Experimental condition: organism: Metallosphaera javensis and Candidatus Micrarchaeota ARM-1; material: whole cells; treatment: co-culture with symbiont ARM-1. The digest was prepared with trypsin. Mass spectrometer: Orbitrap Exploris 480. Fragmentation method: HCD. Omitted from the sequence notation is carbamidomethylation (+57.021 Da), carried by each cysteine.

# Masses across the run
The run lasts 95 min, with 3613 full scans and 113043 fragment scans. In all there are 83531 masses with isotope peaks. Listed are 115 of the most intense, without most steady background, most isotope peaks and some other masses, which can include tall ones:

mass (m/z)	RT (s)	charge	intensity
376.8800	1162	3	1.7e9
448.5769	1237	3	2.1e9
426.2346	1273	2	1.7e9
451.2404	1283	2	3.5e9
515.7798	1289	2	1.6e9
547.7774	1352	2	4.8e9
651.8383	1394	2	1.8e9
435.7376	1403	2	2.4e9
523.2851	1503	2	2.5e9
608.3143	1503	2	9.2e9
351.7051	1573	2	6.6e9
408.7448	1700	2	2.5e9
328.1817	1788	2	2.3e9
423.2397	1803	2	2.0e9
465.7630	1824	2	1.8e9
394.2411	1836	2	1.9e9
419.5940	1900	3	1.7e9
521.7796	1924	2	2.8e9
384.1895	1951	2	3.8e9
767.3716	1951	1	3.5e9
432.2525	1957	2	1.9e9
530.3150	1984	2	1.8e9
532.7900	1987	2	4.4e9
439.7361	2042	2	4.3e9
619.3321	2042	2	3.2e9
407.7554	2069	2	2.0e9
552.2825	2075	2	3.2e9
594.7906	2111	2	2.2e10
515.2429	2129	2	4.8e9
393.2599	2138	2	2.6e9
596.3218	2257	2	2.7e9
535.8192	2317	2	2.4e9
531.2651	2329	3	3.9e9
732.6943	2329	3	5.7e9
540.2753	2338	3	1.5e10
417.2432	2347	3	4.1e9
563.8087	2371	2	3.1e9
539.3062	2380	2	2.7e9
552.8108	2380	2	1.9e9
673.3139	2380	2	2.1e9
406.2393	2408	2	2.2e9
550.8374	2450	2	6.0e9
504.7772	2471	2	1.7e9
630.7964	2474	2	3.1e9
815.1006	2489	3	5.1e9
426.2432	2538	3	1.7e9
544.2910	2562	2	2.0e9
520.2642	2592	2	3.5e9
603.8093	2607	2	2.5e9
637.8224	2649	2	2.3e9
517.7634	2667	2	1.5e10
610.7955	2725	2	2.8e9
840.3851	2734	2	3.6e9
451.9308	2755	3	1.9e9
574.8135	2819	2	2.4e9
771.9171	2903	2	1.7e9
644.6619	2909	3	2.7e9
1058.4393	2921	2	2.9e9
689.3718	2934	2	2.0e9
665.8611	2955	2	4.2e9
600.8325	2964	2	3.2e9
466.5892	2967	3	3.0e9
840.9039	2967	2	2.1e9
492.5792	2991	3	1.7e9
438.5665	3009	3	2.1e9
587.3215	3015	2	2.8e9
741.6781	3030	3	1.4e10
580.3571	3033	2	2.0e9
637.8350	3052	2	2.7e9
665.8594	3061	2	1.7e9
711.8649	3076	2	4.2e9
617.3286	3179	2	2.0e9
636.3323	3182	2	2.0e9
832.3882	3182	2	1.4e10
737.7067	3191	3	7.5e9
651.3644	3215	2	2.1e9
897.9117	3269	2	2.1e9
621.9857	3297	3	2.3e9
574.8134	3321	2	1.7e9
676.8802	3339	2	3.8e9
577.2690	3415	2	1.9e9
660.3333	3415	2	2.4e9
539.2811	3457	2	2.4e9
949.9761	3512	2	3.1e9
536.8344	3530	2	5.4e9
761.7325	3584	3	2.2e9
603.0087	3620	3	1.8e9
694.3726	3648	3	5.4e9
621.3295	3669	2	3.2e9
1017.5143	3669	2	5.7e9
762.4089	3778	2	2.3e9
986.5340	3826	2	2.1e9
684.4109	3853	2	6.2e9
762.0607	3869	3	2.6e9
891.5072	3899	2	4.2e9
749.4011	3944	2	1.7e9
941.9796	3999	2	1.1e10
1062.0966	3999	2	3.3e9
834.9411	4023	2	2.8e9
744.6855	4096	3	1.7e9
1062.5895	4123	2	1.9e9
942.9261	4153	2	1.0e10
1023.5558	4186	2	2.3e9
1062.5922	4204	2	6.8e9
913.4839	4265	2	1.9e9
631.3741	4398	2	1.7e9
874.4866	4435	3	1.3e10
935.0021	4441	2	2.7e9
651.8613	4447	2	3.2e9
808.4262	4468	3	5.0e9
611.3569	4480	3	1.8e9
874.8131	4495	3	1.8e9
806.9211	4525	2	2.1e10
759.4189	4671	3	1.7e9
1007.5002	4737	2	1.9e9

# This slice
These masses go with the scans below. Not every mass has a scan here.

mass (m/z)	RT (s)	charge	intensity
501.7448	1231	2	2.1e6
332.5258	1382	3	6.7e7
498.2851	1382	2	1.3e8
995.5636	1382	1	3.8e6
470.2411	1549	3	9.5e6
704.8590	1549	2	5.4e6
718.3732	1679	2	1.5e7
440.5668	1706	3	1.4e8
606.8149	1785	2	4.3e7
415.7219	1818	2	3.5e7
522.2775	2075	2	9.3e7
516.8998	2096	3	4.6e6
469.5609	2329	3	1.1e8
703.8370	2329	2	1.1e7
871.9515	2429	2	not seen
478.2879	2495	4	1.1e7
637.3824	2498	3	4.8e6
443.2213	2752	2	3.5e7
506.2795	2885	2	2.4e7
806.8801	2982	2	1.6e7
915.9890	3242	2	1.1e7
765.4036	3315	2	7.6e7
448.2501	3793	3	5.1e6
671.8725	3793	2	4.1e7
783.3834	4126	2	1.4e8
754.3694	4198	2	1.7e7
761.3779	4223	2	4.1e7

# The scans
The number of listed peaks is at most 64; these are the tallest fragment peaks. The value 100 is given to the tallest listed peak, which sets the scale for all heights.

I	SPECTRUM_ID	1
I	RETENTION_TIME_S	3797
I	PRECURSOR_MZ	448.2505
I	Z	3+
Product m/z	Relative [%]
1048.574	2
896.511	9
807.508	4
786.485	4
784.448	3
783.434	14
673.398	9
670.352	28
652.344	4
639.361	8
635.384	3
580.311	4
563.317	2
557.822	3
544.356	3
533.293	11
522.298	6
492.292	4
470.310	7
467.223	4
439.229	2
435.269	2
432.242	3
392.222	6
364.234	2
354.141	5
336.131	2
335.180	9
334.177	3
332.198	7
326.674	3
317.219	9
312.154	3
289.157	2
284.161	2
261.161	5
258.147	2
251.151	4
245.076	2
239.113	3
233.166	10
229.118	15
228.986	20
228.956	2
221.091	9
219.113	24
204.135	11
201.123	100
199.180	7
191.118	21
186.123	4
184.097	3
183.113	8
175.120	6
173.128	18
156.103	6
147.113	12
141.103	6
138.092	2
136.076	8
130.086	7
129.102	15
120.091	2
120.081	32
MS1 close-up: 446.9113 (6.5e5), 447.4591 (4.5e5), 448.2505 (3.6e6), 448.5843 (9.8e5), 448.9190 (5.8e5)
Fragment annotation: imm F = 120.081, y1-H2O = 129.102, y1-NH3 = 130.086, y1 = 147.113, y2-H2O = 186.123, int AF-CO = 191.118, a2 = 201.123, y2 = 204.135, int AF = 219.113, b2 = 229.118, int FL-CO = 233.166, int HT = 239.113, int IH = 251.151, y5-H2O^2 = 258.147, int FL = 261.161, y3 = 317.219, y6-H2O^2 = 326.674, int LAF = 332.198, int HTD-H2O = 336.131, int HTD = 354.141, int LIH = 364.234, y7^2 = 392.222, y4 = 432.242, int IHTD = 467.223, y9^2 = 522.298, y5 = 533.293, y6-H2O = 652.344, y6 = 670.352, b6 = 673.398, y7 = 783.434, y8 = 896.511
Proposed peptide: DLAFLIHTDLGK, very strong, 99%

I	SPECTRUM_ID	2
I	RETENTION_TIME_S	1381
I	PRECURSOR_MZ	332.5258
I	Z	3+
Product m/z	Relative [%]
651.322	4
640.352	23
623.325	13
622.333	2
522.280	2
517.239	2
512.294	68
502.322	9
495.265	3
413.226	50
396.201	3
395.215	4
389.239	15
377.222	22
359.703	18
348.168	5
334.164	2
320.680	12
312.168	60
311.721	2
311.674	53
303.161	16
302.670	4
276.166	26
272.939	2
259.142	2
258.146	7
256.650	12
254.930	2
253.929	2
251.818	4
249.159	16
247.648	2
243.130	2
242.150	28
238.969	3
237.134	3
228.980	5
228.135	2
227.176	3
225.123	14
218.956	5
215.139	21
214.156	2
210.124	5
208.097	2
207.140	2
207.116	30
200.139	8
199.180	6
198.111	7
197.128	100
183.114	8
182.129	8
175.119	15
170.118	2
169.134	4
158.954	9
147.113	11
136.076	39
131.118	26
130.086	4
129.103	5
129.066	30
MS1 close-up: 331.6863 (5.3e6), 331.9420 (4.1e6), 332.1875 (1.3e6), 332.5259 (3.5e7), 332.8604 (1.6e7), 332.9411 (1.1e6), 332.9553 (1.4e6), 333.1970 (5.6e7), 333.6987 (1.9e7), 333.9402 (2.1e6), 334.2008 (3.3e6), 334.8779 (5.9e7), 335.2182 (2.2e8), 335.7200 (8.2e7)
Fragment annotation: y1 = 175.119, y3-H2O^2 = 198.111, int IL-CO = 199.180, int QV-CO = 200.139, y3^2 = 207.116, int LQ-CO = 214.156, a2 = 215.139, b2-H2O = 225.123, int IL = 227.176, int QV = 228.135, int VH = 237.134, int LQ = 242.150, y4-H2O^2 = 247.648, y6^3 = 251.818, y4^2 = 256.650, y2-NH3 = 259.142, y2 = 276.166, y5-H2O^2 = 311.674, y5-NH3^2 = 312.168, y5^2 = 320.680, y6^2 = 377.222, y3-H2O = 395.215, y3-NH3 = 396.201, y3 = 413.226, y4-NH3 = 495.265, y4 = 512.294, y5-NH3 = 623.325, y5 = 640.352
Proposed peptide: EILQVHTR, very strong, 99%

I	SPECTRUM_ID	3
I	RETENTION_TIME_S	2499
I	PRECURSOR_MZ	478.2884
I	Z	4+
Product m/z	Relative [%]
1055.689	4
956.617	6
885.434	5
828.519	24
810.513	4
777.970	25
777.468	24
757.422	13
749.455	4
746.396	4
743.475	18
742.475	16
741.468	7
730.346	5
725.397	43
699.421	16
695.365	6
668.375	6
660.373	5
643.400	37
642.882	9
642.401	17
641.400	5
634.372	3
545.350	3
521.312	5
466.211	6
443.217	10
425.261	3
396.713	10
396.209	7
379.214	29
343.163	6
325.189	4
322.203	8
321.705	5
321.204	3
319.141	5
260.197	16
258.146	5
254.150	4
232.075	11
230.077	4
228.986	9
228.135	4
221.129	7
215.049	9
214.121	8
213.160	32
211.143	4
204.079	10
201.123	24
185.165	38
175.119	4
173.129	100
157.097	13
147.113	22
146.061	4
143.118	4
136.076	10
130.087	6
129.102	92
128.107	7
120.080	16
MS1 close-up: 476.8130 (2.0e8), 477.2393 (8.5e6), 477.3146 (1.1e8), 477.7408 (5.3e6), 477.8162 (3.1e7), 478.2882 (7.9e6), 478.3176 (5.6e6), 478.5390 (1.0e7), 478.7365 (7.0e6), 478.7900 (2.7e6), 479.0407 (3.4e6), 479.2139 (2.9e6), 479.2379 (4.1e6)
Fragment annotation: y1-H2O = 129.102, y1-NH3 = 130.087, y1 = 147.113, a2 = 173.129, b2 = 201.123, int GVG = 214.121, b3 = 258.146, y2 = 260.197, int IND = 343.163, y11-NH3^2 = 634.372, y11^2 = 642.882, y12^2 = 699.421, y14^2 = 777.468, y14^2+i = 777.970, y7-H2O = 810.513, y7 = 828.519, y8 = 956.617, y9 = 1055.689
Proposed peptide: TVGVGVINDVKPSK(me)IEIK, moderate, 65%; or TVGVGVINDVKPSKIE(me)IK, very weak, 20%

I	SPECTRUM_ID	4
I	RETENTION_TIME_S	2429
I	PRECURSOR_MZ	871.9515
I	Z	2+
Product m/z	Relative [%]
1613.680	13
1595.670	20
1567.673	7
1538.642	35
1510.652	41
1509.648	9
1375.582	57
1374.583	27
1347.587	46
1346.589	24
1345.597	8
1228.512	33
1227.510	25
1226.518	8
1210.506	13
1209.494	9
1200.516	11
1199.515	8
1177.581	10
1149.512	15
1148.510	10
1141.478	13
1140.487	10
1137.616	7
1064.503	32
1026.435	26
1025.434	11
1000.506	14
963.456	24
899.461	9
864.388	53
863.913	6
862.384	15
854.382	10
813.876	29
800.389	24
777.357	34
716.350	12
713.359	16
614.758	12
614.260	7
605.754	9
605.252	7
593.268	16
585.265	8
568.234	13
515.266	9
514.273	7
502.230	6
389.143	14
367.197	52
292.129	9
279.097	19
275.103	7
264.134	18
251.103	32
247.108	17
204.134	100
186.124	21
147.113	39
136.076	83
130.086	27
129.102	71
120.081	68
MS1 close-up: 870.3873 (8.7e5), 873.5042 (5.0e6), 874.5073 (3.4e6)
Fragment annotation: y1-H2O = 129.102, y1-NH3 = 130.086, imm Y = 136.076, y1 = 147.113, y10 = 1137.616
Proposed peptide: AKDYQVDIYLTASQK, weak, 60%

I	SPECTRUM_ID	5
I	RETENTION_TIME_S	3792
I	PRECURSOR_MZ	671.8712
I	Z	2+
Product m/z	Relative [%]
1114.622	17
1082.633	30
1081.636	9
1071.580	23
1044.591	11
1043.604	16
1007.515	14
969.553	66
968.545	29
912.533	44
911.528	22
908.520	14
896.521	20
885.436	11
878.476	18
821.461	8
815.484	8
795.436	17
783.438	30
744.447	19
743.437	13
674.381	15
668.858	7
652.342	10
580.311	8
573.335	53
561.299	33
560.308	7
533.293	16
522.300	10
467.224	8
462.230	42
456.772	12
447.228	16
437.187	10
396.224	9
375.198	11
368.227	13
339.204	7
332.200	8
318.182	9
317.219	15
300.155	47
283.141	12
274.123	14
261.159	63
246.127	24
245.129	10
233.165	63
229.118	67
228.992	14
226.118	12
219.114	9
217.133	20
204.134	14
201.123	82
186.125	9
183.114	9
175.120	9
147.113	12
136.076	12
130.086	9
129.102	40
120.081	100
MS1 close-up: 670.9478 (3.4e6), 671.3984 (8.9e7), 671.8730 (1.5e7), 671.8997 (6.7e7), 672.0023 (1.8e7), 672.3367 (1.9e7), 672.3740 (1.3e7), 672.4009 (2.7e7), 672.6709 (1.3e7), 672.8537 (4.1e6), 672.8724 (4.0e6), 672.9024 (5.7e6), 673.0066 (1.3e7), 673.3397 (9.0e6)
The same neutral mass as scan 1, in a different charge state and at about the same time. Shared peaks include that scan's b2, y1, y2, y3, y5, y7, y8 and y9^2.
Fragment annotation: imm F = 120.081, y1-H2O = 129.102, y1-NH3 = 130.086, y1 = 147.113, y2-H2O = 186.125, a2 = 201.123, y2 = 204.134, b2 = 229.118, b3 = 300.155, y3 = 317.219, int LAF = 332.200, b4 = 447.228, int IHTD = 467.224, y9^2 = 522.300, y5 = 533.293, b5 = 560.308, b10-H2O^2 = 561.299, y6-H2O = 652.342, y7 = 783.438, y8 = 896.521, y10 = 1114.622
Proposed peptide: DLAFLIHTDLGK, very strong, 99%
Probable second peptide in the scan: IFLGPAGIPLSTR, charge 2, m/z 671.40; its peaks: y1 = 175.120, b2 = 261.159, y5 = 573.335, y7 = 743.437, y9 = 911.528, y11 = 1081.636

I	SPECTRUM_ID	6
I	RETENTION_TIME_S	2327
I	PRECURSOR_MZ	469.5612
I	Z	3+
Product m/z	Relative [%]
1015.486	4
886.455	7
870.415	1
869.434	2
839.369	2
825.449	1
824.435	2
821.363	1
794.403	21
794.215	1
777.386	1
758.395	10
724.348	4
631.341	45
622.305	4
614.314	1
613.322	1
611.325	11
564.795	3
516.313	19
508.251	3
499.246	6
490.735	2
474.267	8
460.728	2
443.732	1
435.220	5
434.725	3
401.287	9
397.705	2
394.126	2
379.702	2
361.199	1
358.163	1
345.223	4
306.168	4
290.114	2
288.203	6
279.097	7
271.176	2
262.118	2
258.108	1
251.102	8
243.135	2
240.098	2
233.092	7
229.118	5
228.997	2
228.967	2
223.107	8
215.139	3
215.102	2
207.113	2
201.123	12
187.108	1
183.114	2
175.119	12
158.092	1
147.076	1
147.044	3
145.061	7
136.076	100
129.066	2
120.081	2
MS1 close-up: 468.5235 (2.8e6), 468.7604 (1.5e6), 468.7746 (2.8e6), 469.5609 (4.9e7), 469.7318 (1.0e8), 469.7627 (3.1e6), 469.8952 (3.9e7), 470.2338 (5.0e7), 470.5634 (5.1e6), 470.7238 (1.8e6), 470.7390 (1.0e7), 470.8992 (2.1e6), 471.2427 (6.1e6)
Fragment annotation: imm F = 120.081, imm Y = 136.076, y1-NH3 = 158.092, y1 = 175.119, int DL-CO = 201.123, int LE-CO = 215.139, int DL = 229.118, int EQ-H2O = 240.098, int LE = 243.135, a2 = 251.102, int EQ = 258.108, b2 = 279.097, y5^2 = 306.168, y3 = 345.223, int DLE = 358.163, y6^2 = 379.702, y7-H2O^2 = 434.725, y7-NH3^2 = 435.220, y7^2 = 443.732, y4 = 474.267, y8-H2O^2 = 499.246, y8^2 = 508.251, y9^2 = 564.795, y5 = 611.325, y10^2 = 622.305, y6 = 758.395, y7-NH3 = 869.434, y7 = 886.455, y8 = 1015.486
Proposed peptide: YDLEQFHEAVR, very strong, 99%

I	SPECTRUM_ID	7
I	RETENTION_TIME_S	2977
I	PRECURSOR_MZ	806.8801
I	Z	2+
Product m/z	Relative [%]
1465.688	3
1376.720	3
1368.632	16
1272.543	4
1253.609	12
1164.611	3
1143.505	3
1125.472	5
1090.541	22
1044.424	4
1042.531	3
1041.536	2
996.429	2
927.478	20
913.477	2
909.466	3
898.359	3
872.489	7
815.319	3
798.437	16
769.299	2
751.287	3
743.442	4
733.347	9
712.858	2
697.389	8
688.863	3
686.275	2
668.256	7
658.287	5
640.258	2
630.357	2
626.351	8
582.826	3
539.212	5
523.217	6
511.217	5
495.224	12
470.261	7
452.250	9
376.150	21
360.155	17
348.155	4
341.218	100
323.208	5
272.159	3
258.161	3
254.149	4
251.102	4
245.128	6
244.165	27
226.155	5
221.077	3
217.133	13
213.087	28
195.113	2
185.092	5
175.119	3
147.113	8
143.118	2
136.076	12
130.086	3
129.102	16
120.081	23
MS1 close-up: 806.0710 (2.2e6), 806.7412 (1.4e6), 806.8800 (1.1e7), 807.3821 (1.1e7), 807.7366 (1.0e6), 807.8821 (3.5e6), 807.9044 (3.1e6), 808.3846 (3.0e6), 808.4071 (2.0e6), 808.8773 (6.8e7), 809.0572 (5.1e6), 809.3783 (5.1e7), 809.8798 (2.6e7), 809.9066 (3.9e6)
Fragment annotation: imm F = 120.081, y1-H2O = 129.102, y1-NH3 = 130.086, imm Y = 136.076, y1 = 147.113, int PD-CO = 185.092, int PP = 195.113, int PD = 213.087, a2 = 217.133, y2-H2O = 226.155, y2 = 244.165, b2 = 245.128, y3-H2O = 323.208, y3 = 341.218, b3 = 360.155, int PDY = 376.150, y4-H2O = 452.250, y4 = 470.261, a4 = 495.224, b4 = 523.217, int PDYY = 539.212, y6 = 626.351, a5 = 658.287, int PDYYE = 668.256, b5 = 686.275, y7 = 697.389, y13^2 = 733.347, int PDYYET = 769.299, y8 = 798.437, b6 = 815.319, b7-H2O = 898.359, y9-H2O = 909.466, y9 = 927.478, b9 = 1044.424, y10 = 1090.541, b10 = 1143.505, y11 = 1253.609, b11 = 1272.543, y12 = 1368.632, y13 = 1465.688
Proposed peptide: FPDYYETAGVEPPK, very strong, 99%

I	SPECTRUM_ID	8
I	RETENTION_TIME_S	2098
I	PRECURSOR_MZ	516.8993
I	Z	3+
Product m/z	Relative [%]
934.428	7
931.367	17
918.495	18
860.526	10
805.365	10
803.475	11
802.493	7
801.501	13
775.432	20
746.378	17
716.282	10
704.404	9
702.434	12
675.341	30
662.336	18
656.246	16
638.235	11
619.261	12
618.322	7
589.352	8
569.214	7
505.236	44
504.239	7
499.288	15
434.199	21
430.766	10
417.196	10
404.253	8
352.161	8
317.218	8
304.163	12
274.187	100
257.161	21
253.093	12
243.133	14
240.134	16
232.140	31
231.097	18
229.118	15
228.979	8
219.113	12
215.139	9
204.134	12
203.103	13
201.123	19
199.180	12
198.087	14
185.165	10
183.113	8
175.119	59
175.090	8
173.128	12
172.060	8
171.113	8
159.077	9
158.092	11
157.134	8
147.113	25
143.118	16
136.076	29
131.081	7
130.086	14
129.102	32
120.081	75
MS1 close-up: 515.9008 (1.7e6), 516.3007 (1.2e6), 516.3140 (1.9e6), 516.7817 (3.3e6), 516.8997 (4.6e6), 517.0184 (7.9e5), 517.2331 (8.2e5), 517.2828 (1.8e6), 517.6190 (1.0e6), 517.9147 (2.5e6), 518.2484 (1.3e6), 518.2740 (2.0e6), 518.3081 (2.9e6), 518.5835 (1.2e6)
Fragment annotation: imm F = 120.081, y1-NH3 = 158.092, y1 = 175.119, y2 = 232.140, b2 = 253.093, b3 = 352.161, y4 = 434.199, y5 = 505.236, b5 = 569.214, y6 = 618.322, b6-H2O = 638.235, b6 = 656.246, y7 = 675.341, y8 = 746.378, b9 = 931.367
Proposed peptide: DHVGCSFAGLASDGR, very strong, 99%

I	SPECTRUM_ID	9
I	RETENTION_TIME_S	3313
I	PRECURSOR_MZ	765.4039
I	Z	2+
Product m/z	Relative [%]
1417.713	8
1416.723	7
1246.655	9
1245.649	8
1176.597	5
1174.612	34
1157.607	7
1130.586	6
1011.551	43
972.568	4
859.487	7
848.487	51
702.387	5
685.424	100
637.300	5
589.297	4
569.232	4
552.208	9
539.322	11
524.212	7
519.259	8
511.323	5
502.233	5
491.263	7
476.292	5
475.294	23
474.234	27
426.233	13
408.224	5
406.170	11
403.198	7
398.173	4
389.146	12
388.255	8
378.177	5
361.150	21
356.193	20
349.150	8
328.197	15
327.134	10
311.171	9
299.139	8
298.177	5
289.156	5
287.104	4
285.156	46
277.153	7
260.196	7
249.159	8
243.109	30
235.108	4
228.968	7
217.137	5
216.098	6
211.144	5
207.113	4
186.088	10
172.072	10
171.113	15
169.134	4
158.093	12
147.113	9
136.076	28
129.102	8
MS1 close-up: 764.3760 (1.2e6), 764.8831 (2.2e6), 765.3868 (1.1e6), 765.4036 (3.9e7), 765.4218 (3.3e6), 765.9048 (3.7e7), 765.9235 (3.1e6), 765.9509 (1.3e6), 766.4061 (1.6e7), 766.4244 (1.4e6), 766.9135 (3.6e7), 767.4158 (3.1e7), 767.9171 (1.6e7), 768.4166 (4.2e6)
Fragment annotation: y1-H2O = 129.102, imm Y = 136.076, y1 = 147.113, int NA-CO = 158.093, b2 = 171.113, int GN = 172.072, int NA = 186.088, int AY-CO = 207.113, int PL = 211.144, int SQ = 216.098, int AY = 235.108, int GNA = 243.109, y2 = 260.196, b3 = 285.156, int PLS = 298.177, int YY-CO = 299.139, int YY = 327.134, a4 = 328.197, int NAY = 349.150, b4 = 356.193, y3 = 388.255, int AYY = 398.173, int GNAY = 406.170, int PLSQ = 426.233, a5 = 491.263, b5-NH3 = 502.233, b5 = 519.259, int PLSQL = 539.322, y6 = 685.424, y7 = 848.487, y8 = 1011.551, y9 = 1174.612, y10 = 1245.649, y10+i = 1246.655, y12 = 1416.723
Proposed peptide: IGNAYYYPLSQLK, very strong, 99%

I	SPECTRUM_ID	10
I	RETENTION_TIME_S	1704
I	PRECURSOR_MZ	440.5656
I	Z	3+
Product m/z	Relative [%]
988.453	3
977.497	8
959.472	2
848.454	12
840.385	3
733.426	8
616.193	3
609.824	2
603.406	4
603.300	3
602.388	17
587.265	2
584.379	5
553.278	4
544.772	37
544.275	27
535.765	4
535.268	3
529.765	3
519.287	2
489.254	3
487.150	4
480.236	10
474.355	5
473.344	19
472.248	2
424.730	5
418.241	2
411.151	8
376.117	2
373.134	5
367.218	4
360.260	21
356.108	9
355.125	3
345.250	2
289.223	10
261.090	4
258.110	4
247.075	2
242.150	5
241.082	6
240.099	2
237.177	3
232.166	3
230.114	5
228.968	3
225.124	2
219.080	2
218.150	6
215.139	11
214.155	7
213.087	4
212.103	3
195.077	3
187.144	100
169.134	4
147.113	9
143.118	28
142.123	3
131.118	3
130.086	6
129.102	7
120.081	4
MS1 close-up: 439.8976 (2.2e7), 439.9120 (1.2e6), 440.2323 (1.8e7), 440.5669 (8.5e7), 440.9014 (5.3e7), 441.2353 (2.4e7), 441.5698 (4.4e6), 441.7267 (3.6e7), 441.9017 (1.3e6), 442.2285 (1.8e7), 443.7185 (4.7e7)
Fragment annotation: no ion series assigned
Proposed peptide: unidentified

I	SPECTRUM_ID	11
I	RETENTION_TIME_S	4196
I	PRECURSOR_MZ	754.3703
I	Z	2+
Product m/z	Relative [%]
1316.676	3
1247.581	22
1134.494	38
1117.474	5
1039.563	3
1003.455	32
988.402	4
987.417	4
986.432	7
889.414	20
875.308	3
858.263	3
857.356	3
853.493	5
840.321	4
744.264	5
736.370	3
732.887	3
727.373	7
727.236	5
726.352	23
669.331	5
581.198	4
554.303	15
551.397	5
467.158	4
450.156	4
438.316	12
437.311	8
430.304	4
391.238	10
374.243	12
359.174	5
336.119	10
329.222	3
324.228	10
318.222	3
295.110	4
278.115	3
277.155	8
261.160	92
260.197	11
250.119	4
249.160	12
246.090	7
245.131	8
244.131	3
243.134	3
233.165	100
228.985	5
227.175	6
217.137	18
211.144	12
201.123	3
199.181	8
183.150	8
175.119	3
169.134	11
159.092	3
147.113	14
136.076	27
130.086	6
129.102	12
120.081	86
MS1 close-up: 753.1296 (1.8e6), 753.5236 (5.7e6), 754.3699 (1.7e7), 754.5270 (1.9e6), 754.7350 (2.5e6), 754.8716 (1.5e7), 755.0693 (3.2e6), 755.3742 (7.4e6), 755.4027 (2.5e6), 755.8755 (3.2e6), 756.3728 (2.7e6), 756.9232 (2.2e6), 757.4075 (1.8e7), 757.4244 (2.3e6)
Fragment annotation: imm F = 120.081, y1-H2O = 129.102, y1-NH3 = 130.086, imm Y = 136.076, y1 = 147.113, int LI-CO = 199.181, int IM-CO = 217.137, int LI = 227.175, a2 = 233.165, int IM = 245.131, int MN = 246.090, int NY-CO = 250.119, y2 = 260.197, b2 = 261.160, int NY = 278.115, int YM = 295.110, int YGD = 336.119, int IMN = 359.174, b3 = 374.243, y3 = 391.238, int GDYM = 467.158, y4 = 554.303, y5 = 669.331, y6 = 726.352, y7 = 889.414, y8-NH3 = 986.432, y8 = 1003.455, y9-NH3 = 1117.474, y9 = 1134.494, y10 = 1247.581
Proposed peptide: FLIMNYGDYMLK, very strong, 99%

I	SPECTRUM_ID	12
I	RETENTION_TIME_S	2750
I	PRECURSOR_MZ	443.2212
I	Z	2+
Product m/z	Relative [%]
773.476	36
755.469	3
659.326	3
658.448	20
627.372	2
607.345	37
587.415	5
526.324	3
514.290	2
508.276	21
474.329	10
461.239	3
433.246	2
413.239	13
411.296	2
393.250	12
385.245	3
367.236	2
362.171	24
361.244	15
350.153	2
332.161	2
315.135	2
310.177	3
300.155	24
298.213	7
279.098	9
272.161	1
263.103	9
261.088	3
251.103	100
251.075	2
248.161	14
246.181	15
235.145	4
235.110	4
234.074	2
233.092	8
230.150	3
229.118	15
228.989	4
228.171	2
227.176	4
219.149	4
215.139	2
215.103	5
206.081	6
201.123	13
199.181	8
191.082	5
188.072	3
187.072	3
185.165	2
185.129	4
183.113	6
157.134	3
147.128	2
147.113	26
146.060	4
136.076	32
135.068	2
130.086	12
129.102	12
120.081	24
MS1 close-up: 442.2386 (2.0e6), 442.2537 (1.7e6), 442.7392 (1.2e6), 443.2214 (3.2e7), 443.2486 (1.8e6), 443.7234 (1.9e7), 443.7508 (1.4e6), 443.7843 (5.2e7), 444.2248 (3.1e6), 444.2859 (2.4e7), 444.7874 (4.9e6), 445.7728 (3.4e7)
Fragment annotation: imm F = 120.081, y1-H2O = 129.102, y1-NH3 = 130.086, imm Y = 136.076, y1 = 147.113, int VD = 215.103, y2-H2O = 228.171, int DF-CO = 235.110, y2 = 246.181, a2 = 251.103, b2-H2O = 261.088, int DF = 263.103, b2 = 279.098, int VDF = 362.171, y3 = 393.250, int VDFV = 461.239, y4 = 508.276, y5 = 607.345
Proposed peptide: DYVDFVK, strong, 95%

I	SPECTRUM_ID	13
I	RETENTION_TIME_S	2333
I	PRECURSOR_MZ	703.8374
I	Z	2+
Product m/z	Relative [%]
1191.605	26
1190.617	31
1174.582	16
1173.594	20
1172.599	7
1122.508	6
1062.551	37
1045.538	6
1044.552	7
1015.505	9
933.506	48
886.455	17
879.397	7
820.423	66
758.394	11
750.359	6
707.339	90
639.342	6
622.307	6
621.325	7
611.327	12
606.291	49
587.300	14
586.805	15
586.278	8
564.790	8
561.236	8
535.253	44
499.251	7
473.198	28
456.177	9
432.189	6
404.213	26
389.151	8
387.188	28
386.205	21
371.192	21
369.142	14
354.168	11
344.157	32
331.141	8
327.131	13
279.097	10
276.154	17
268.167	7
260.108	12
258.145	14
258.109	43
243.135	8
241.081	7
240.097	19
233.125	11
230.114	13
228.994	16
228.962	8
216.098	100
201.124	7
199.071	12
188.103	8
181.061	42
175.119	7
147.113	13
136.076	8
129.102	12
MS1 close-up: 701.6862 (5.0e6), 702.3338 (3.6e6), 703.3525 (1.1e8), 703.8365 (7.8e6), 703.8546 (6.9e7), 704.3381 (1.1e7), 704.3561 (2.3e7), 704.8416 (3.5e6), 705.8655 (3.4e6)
The same neutral mass as scan 6, in a different charge state and at about the same time. Shared peaks include scan 6's b2, y1, y5, y6, y7, y8, y9^2 and y10^2.
Fragment annotation: imm Y = 136.076, y1 = 175.119, b2 = 279.097, y6-NH3^2 = 371.192, y8-H2O^2 = 499.251, y9^2 = 564.790, y5 = 611.327, y10^2 = 622.307, y6 = 758.394, y7 = 886.455, y8 = 1015.505
Proposed peptide: YDLEQFHEAVR, strong, 90%

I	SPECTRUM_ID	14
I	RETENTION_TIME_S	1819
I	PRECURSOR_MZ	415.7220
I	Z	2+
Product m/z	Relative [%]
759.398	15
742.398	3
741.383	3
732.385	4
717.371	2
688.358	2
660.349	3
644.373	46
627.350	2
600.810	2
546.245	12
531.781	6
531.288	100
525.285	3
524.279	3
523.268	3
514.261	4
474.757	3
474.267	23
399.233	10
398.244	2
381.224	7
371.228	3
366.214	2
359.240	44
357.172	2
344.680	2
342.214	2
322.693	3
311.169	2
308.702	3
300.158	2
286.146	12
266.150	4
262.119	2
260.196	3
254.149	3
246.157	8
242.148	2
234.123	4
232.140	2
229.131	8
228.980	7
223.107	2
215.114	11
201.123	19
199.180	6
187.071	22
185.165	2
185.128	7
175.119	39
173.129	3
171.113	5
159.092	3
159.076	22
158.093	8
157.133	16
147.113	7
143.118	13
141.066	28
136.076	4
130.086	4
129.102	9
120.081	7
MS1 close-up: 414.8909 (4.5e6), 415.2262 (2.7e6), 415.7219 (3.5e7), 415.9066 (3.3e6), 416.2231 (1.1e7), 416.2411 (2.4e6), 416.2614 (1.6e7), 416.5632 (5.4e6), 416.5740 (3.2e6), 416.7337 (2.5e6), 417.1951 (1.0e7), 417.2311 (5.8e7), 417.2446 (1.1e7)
Fragment annotation: int LG-CO = 143.118, int IA-CO = 157.133, y1-NH3 = 158.093, a2 = 159.076, int LG = 171.113, y1 = 175.119, int IA = 185.128, b2 = 187.071, y2-NH3 = 229.131, y2 = 246.157, y5^2 = 266.150, b3 = 300.158, y6^2 = 322.693, y3-NH3 = 342.214, y3 = 359.240, y4 = 474.267, y5-NH3 = 514.261, y5 = 531.288, y6-NH3 = 627.350, y6 = 644.373, y7-H2O = 741.383, y7 = 759.398
Proposed peptide: ADLGDIAR, very strong, 98%

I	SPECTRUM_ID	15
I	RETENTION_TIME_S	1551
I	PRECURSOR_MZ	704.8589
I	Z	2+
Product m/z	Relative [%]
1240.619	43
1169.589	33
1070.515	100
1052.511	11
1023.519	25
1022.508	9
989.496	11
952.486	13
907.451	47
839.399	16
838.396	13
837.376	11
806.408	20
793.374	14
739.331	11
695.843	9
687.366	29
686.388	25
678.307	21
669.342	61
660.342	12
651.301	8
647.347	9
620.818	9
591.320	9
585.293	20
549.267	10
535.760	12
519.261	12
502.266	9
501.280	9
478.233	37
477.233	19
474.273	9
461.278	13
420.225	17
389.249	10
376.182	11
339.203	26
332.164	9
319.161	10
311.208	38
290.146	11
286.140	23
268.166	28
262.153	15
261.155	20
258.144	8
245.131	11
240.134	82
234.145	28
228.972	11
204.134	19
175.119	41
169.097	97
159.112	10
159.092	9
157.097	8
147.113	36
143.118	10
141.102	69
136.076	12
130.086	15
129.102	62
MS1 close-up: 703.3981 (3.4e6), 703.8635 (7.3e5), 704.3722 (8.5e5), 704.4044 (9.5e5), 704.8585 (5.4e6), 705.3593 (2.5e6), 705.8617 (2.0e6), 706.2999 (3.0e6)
Fragment annotation: y1-H2O = 129.102, y1-NH3 = 130.086, imm Y = 136.076, a2 = 141.102, y1 = 147.113, imm W = 159.092, b2 = 169.097, y2 = 234.145, b3 = 240.134, int KE = 258.144, int PAV = 268.166, a4 = 311.208, b4 = 339.203, y3 = 420.225, a5 = 474.273, b5 = 502.266, y8^2 = 535.760, y4 = 549.267, y9^2 = 585.293, y10^2 = 620.818, y11-H2O^2 = 660.342, y11^2 = 669.342, y5 = 678.307, y6 = 806.408, y7 = 907.451, b9 = 989.496, y8-H2O = 1052.511, y8 = 1070.515, y9 = 1169.589, y10 = 1240.619
Proposed peptide: APAVYTKEEWSK, very strong, 99%

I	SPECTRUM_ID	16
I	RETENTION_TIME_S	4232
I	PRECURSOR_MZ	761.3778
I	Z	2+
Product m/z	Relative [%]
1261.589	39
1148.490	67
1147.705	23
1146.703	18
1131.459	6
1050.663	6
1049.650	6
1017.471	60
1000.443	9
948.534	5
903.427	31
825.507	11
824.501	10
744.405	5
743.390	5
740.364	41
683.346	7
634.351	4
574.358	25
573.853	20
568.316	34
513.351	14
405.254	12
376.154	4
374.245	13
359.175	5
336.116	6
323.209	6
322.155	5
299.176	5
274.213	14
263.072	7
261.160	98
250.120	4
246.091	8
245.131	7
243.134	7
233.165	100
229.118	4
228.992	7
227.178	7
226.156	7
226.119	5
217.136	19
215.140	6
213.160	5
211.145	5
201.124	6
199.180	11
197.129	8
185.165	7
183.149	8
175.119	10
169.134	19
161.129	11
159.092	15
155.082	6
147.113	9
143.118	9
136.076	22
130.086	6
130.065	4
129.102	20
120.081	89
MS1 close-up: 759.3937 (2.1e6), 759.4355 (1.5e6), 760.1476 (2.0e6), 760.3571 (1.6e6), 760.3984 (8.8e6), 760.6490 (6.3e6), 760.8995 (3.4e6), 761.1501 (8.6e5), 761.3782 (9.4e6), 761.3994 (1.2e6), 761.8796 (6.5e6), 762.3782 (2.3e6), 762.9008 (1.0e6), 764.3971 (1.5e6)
Fragment annotation: no ion series assigned
Proposed peptide: not identified

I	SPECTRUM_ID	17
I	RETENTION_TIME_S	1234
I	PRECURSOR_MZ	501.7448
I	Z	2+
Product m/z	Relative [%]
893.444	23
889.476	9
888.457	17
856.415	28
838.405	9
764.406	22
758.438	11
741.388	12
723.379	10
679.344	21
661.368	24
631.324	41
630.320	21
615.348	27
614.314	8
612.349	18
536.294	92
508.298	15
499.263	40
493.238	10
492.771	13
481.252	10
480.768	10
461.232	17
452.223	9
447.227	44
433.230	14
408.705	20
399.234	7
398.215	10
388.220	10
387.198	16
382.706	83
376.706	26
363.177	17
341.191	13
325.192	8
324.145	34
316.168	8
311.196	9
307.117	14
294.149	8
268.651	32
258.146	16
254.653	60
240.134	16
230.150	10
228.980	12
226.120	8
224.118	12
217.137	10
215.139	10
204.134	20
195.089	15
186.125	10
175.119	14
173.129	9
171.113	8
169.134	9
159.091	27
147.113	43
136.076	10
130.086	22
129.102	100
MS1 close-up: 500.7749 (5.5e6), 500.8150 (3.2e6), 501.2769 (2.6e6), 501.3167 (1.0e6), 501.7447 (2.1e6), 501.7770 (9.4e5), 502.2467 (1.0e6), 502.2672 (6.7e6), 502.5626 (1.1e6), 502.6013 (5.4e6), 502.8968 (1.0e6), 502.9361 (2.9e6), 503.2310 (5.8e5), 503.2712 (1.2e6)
Fragment annotation: y1-H2O = 129.102, y1-NH3 = 130.086, y1 = 147.113, imm W = 159.091, y2-CH4SO = 230.150, y2 = 294.149, b2 = 324.145, y7-CH4SO^2 = 376.706, y4-CH4SO = 388.220, y7^2 = 408.705, y4 = 452.223, prec-NH3^2 = 493.238, y6-CH4SO = 615.348, y6 = 679.344
Proposed peptide: WHLNSAM(ox)K, strong, 90%

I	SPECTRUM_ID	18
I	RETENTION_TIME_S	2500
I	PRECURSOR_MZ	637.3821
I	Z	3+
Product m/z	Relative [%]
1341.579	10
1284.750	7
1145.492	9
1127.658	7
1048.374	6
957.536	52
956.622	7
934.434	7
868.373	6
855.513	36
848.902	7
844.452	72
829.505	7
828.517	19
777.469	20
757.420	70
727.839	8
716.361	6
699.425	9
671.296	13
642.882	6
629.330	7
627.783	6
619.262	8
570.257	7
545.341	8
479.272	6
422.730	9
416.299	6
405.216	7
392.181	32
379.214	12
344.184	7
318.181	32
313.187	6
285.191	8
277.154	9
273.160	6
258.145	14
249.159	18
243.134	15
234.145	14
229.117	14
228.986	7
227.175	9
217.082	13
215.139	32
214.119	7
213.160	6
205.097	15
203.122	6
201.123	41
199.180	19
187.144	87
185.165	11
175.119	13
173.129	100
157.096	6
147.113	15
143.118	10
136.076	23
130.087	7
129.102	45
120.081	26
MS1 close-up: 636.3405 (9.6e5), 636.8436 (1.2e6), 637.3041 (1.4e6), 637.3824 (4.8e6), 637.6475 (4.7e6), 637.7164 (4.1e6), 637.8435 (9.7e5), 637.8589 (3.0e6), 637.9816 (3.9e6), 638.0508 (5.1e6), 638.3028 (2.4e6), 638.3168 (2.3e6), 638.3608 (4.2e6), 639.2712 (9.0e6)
Fragment annotation: y1-H2O = 129.102, y1-NH3 = 130.087, y1 = 147.113, a2 = 173.129, b2 = 201.123, int GVG = 214.119, b3 = 258.145, int KPS = 313.187, y11^2 = 642.882, y12^2 = 699.425, y14^2 = 777.469, y7 = 828.517, y16^2 = 855.513, y8 = 956.622, y11 = 1284.750
Proposed peptide: TVGVGVINDVKPSK(me)IEIK, very weak, 30%; or TVGVGVINDVKPSKIE(me)IK, very weak, 10%

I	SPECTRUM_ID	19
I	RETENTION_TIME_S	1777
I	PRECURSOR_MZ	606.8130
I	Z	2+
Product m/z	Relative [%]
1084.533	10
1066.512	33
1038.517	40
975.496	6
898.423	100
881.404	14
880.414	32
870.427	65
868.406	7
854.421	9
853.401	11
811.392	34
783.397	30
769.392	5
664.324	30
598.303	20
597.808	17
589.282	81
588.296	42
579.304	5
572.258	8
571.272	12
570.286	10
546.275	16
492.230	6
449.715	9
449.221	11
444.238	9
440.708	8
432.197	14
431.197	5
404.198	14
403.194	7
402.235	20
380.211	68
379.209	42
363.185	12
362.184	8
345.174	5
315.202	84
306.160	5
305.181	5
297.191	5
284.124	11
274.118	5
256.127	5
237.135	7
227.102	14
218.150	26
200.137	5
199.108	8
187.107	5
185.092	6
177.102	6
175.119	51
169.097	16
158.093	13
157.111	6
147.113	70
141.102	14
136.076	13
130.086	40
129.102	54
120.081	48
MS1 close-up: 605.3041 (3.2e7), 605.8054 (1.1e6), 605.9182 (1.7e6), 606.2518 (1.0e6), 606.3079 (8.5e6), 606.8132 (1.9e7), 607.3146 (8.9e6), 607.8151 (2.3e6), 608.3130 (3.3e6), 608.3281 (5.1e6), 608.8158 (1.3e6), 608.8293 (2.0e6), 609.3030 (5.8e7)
Fragment annotation: imm F = 120.081, y1-H2O = 129.102, y1-NH3 = 130.086, imm Y = 136.076, int PA-CO = 141.102, y1 = 147.113, int PA = 169.097, int SP = 185.092, y2 = 218.150, int SPA = 256.127, y3-H2O = 297.191, y3 = 315.202, b3 = 345.174, y4 = 402.235, b8-H2O^2 = 440.708, b4 = 444.238, b8^2 = 449.715, prec-H2O^2 = 597.808, prec-NH3^2 = 598.303, b6 = 664.324, y7 = 769.392, a7 = 783.397, b7 = 811.392, a8 = 870.427, b8-H2O = 880.414, b8-NH3 = 881.404, b8 = 898.423, y10-H2O = 1038.517, b10 = 1066.512
Proposed peptide: RMGVYGFSPAK, very strong, 99%

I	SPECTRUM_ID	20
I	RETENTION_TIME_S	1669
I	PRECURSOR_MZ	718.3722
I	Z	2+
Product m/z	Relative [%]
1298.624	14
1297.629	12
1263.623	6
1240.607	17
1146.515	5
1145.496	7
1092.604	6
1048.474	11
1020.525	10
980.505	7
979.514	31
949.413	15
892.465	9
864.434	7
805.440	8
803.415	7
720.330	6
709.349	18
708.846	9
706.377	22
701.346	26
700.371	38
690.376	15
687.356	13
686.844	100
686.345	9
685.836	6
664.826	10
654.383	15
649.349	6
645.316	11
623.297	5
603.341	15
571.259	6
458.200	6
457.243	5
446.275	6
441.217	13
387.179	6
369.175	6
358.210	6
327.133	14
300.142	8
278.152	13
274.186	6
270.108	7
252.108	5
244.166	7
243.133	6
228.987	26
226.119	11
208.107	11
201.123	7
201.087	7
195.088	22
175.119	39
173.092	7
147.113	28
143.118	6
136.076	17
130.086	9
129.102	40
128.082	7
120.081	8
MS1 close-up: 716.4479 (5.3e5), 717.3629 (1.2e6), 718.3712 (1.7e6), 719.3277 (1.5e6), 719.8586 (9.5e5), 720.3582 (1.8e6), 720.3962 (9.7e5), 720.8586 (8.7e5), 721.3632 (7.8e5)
Fragment annotation: y1-H2O = 129.102, y1-NH3 = 130.086, y1 = 147.113, b2 = 173.092, b6 = 457.243, y7 = 649.349, y8 = 706.377, y9 = 805.440, y10 = 892.465, y11 = 979.514, y12 = 1092.604
Proposed peptide: ATGGGLSSVGGGSSTIK, very strong, 98%

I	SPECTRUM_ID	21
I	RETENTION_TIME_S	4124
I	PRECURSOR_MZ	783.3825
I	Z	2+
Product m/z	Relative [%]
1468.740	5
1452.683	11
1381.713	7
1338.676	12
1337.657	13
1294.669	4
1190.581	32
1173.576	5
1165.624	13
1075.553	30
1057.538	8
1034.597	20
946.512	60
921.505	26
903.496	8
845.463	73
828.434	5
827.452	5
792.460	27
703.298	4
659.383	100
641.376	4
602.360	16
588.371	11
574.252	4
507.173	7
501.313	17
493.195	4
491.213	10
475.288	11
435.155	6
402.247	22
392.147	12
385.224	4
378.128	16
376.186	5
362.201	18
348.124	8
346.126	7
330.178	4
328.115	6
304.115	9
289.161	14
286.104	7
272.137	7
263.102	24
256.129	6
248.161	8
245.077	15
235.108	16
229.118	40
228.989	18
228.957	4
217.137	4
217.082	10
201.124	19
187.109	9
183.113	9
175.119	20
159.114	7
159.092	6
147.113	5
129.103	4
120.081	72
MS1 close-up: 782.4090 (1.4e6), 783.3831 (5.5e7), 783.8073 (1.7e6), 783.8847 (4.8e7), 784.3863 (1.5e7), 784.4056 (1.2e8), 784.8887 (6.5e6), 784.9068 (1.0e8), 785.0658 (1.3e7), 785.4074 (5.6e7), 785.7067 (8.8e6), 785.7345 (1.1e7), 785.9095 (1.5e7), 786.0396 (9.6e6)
Fragment annotation: imm F = 120.081, imm W = 159.092, y1 = 175.119, int TV-H2O = 183.113, int TV = 201.124, int DE-CO = 217.082, int DL = 229.118, a2 = 235.108, int DE = 245.077, b2 = 263.102, y2-NH3 = 272.137, y2 = 289.161, int DET-H2O = 328.115, int DET = 346.126, b3 = 376.186, y3-NH3 = 385.224, y3 = 402.247, b4 = 491.213, y4 = 501.313, y5 = 602.360, y6-H2O = 641.376, y6 = 659.383, b6-H2O = 703.298, y7-H2O = 827.452, y7-NH3 = 828.434, y7 = 845.463, y8 = 946.512, y9-H2O = 1057.538, y9 = 1075.553, y10 = 1190.581
Proposed peptide: FDLDETWGTVINR, moderate, 75%

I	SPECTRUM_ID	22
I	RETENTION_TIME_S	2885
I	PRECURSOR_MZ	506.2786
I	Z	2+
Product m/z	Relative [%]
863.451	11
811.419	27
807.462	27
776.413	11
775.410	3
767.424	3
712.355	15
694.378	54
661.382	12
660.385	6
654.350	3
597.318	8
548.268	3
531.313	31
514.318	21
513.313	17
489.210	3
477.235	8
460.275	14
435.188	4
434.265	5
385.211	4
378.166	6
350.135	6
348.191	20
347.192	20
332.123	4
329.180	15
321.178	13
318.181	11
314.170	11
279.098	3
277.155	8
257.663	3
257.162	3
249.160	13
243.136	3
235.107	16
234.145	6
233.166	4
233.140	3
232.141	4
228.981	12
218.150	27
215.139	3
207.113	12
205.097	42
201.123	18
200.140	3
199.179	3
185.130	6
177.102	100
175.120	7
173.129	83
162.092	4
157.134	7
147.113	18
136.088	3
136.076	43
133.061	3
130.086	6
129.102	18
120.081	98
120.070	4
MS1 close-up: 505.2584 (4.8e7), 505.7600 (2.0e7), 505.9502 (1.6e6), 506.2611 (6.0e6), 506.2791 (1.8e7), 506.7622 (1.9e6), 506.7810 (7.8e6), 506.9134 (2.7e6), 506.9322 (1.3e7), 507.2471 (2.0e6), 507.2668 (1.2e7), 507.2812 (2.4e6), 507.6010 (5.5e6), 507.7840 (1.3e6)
Fragment annotation: imm F = 120.081, y1-H2O = 129.102, y1-NH3 = 130.086, imm Y = 136.076, y1 = 147.113, int AI-CO = 157.134, a2 = 177.102, int AI = 185.130, y2-H2O = 200.140, y2-NH3 = 201.123, b2 = 205.097, int YA-CO = 207.113, y2 = 218.150, int YA = 235.107, int LY-CO = 249.160, int LY = 277.155, int AIE = 314.170, b3 = 318.181, y3-H2O = 329.180, y3 = 347.192, int LYA = 348.191, int AIEA = 385.211, y4 = 460.275, int YAIE = 477.235, y5 = 531.313, y6 = 694.378, y7 = 807.462
Proposed peptide: GFLYAIEAK, very strong, 99%

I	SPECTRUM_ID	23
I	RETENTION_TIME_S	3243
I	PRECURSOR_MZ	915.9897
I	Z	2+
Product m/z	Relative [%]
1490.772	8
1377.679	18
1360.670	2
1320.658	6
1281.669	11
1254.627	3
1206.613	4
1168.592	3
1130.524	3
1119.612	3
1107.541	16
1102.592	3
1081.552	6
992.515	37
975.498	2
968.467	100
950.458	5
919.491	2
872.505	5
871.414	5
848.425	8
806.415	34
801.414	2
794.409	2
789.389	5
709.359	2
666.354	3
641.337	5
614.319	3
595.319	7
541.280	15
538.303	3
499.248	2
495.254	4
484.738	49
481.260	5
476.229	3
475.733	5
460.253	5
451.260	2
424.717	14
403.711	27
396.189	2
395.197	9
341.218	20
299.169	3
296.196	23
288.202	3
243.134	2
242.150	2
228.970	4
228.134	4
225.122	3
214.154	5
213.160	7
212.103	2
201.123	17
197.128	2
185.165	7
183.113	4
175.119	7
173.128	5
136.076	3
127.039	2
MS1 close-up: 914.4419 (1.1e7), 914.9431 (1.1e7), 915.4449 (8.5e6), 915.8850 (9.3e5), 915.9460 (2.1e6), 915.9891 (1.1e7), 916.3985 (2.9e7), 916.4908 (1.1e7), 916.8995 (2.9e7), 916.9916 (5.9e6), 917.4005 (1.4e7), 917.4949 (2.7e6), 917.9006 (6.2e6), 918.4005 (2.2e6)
Fragment annotation: imm Y = 136.076, y1 = 175.119, a2 = 185.165, b2 = 213.160, y2 = 288.202, int QIG = 299.169, b3 = 341.218, y5 = 666.354, y6 = 794.409, b9-NH3 = 919.491, y8-NH3 = 975.498, y8 = 992.515, y9 = 1107.541, y10 = 1206.613, y11 = 1320.658, y12 = 1377.679, y13 = 1490.772
Proposed peptide: IVQIGNVDPTQSYQLR, very strong, 99%

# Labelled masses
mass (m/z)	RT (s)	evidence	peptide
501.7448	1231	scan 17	WHLNSAM(ox)K
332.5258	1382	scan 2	EILQVHTR
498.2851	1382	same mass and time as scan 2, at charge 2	EILQVHTR
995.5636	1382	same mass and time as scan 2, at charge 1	EILQVHTR
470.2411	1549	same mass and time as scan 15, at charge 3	APAVYTKEEWSK
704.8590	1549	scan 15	APAVYTKEEWSK
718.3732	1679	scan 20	ATGGGLSSVGGGSSTIK
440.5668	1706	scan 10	unknown
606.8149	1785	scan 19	RMGVYGFSPAK
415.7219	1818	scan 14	ADLGDIAR
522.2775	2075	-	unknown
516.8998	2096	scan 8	DHVGCSFAGLASDGR
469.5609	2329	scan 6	YDLEQFHEAVR
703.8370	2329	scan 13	YDLEQFHEAVR
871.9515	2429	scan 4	AKDYQVDIYLTASQK (uncertain)
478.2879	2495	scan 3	TVGVGVINDVKPSK(me)IEIK (site uncertain)
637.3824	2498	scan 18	TVGVGVINDVKPSK(me)IEIK (only a guess)
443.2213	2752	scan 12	DYVDFVK
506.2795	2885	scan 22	GFLYAIEAK
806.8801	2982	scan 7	FPDYYETAGVEPPK
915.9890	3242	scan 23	IVQIGNVDPTQSYQLR
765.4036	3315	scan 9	IGNAYYYPLSQLK
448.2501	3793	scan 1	DLAFLIHTDLGK
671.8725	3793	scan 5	DLAFLIHTDLGK
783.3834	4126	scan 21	FDLDETWGTVINR (uncertain)
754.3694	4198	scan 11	FLIMNYGDYMLK
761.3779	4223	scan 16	unknown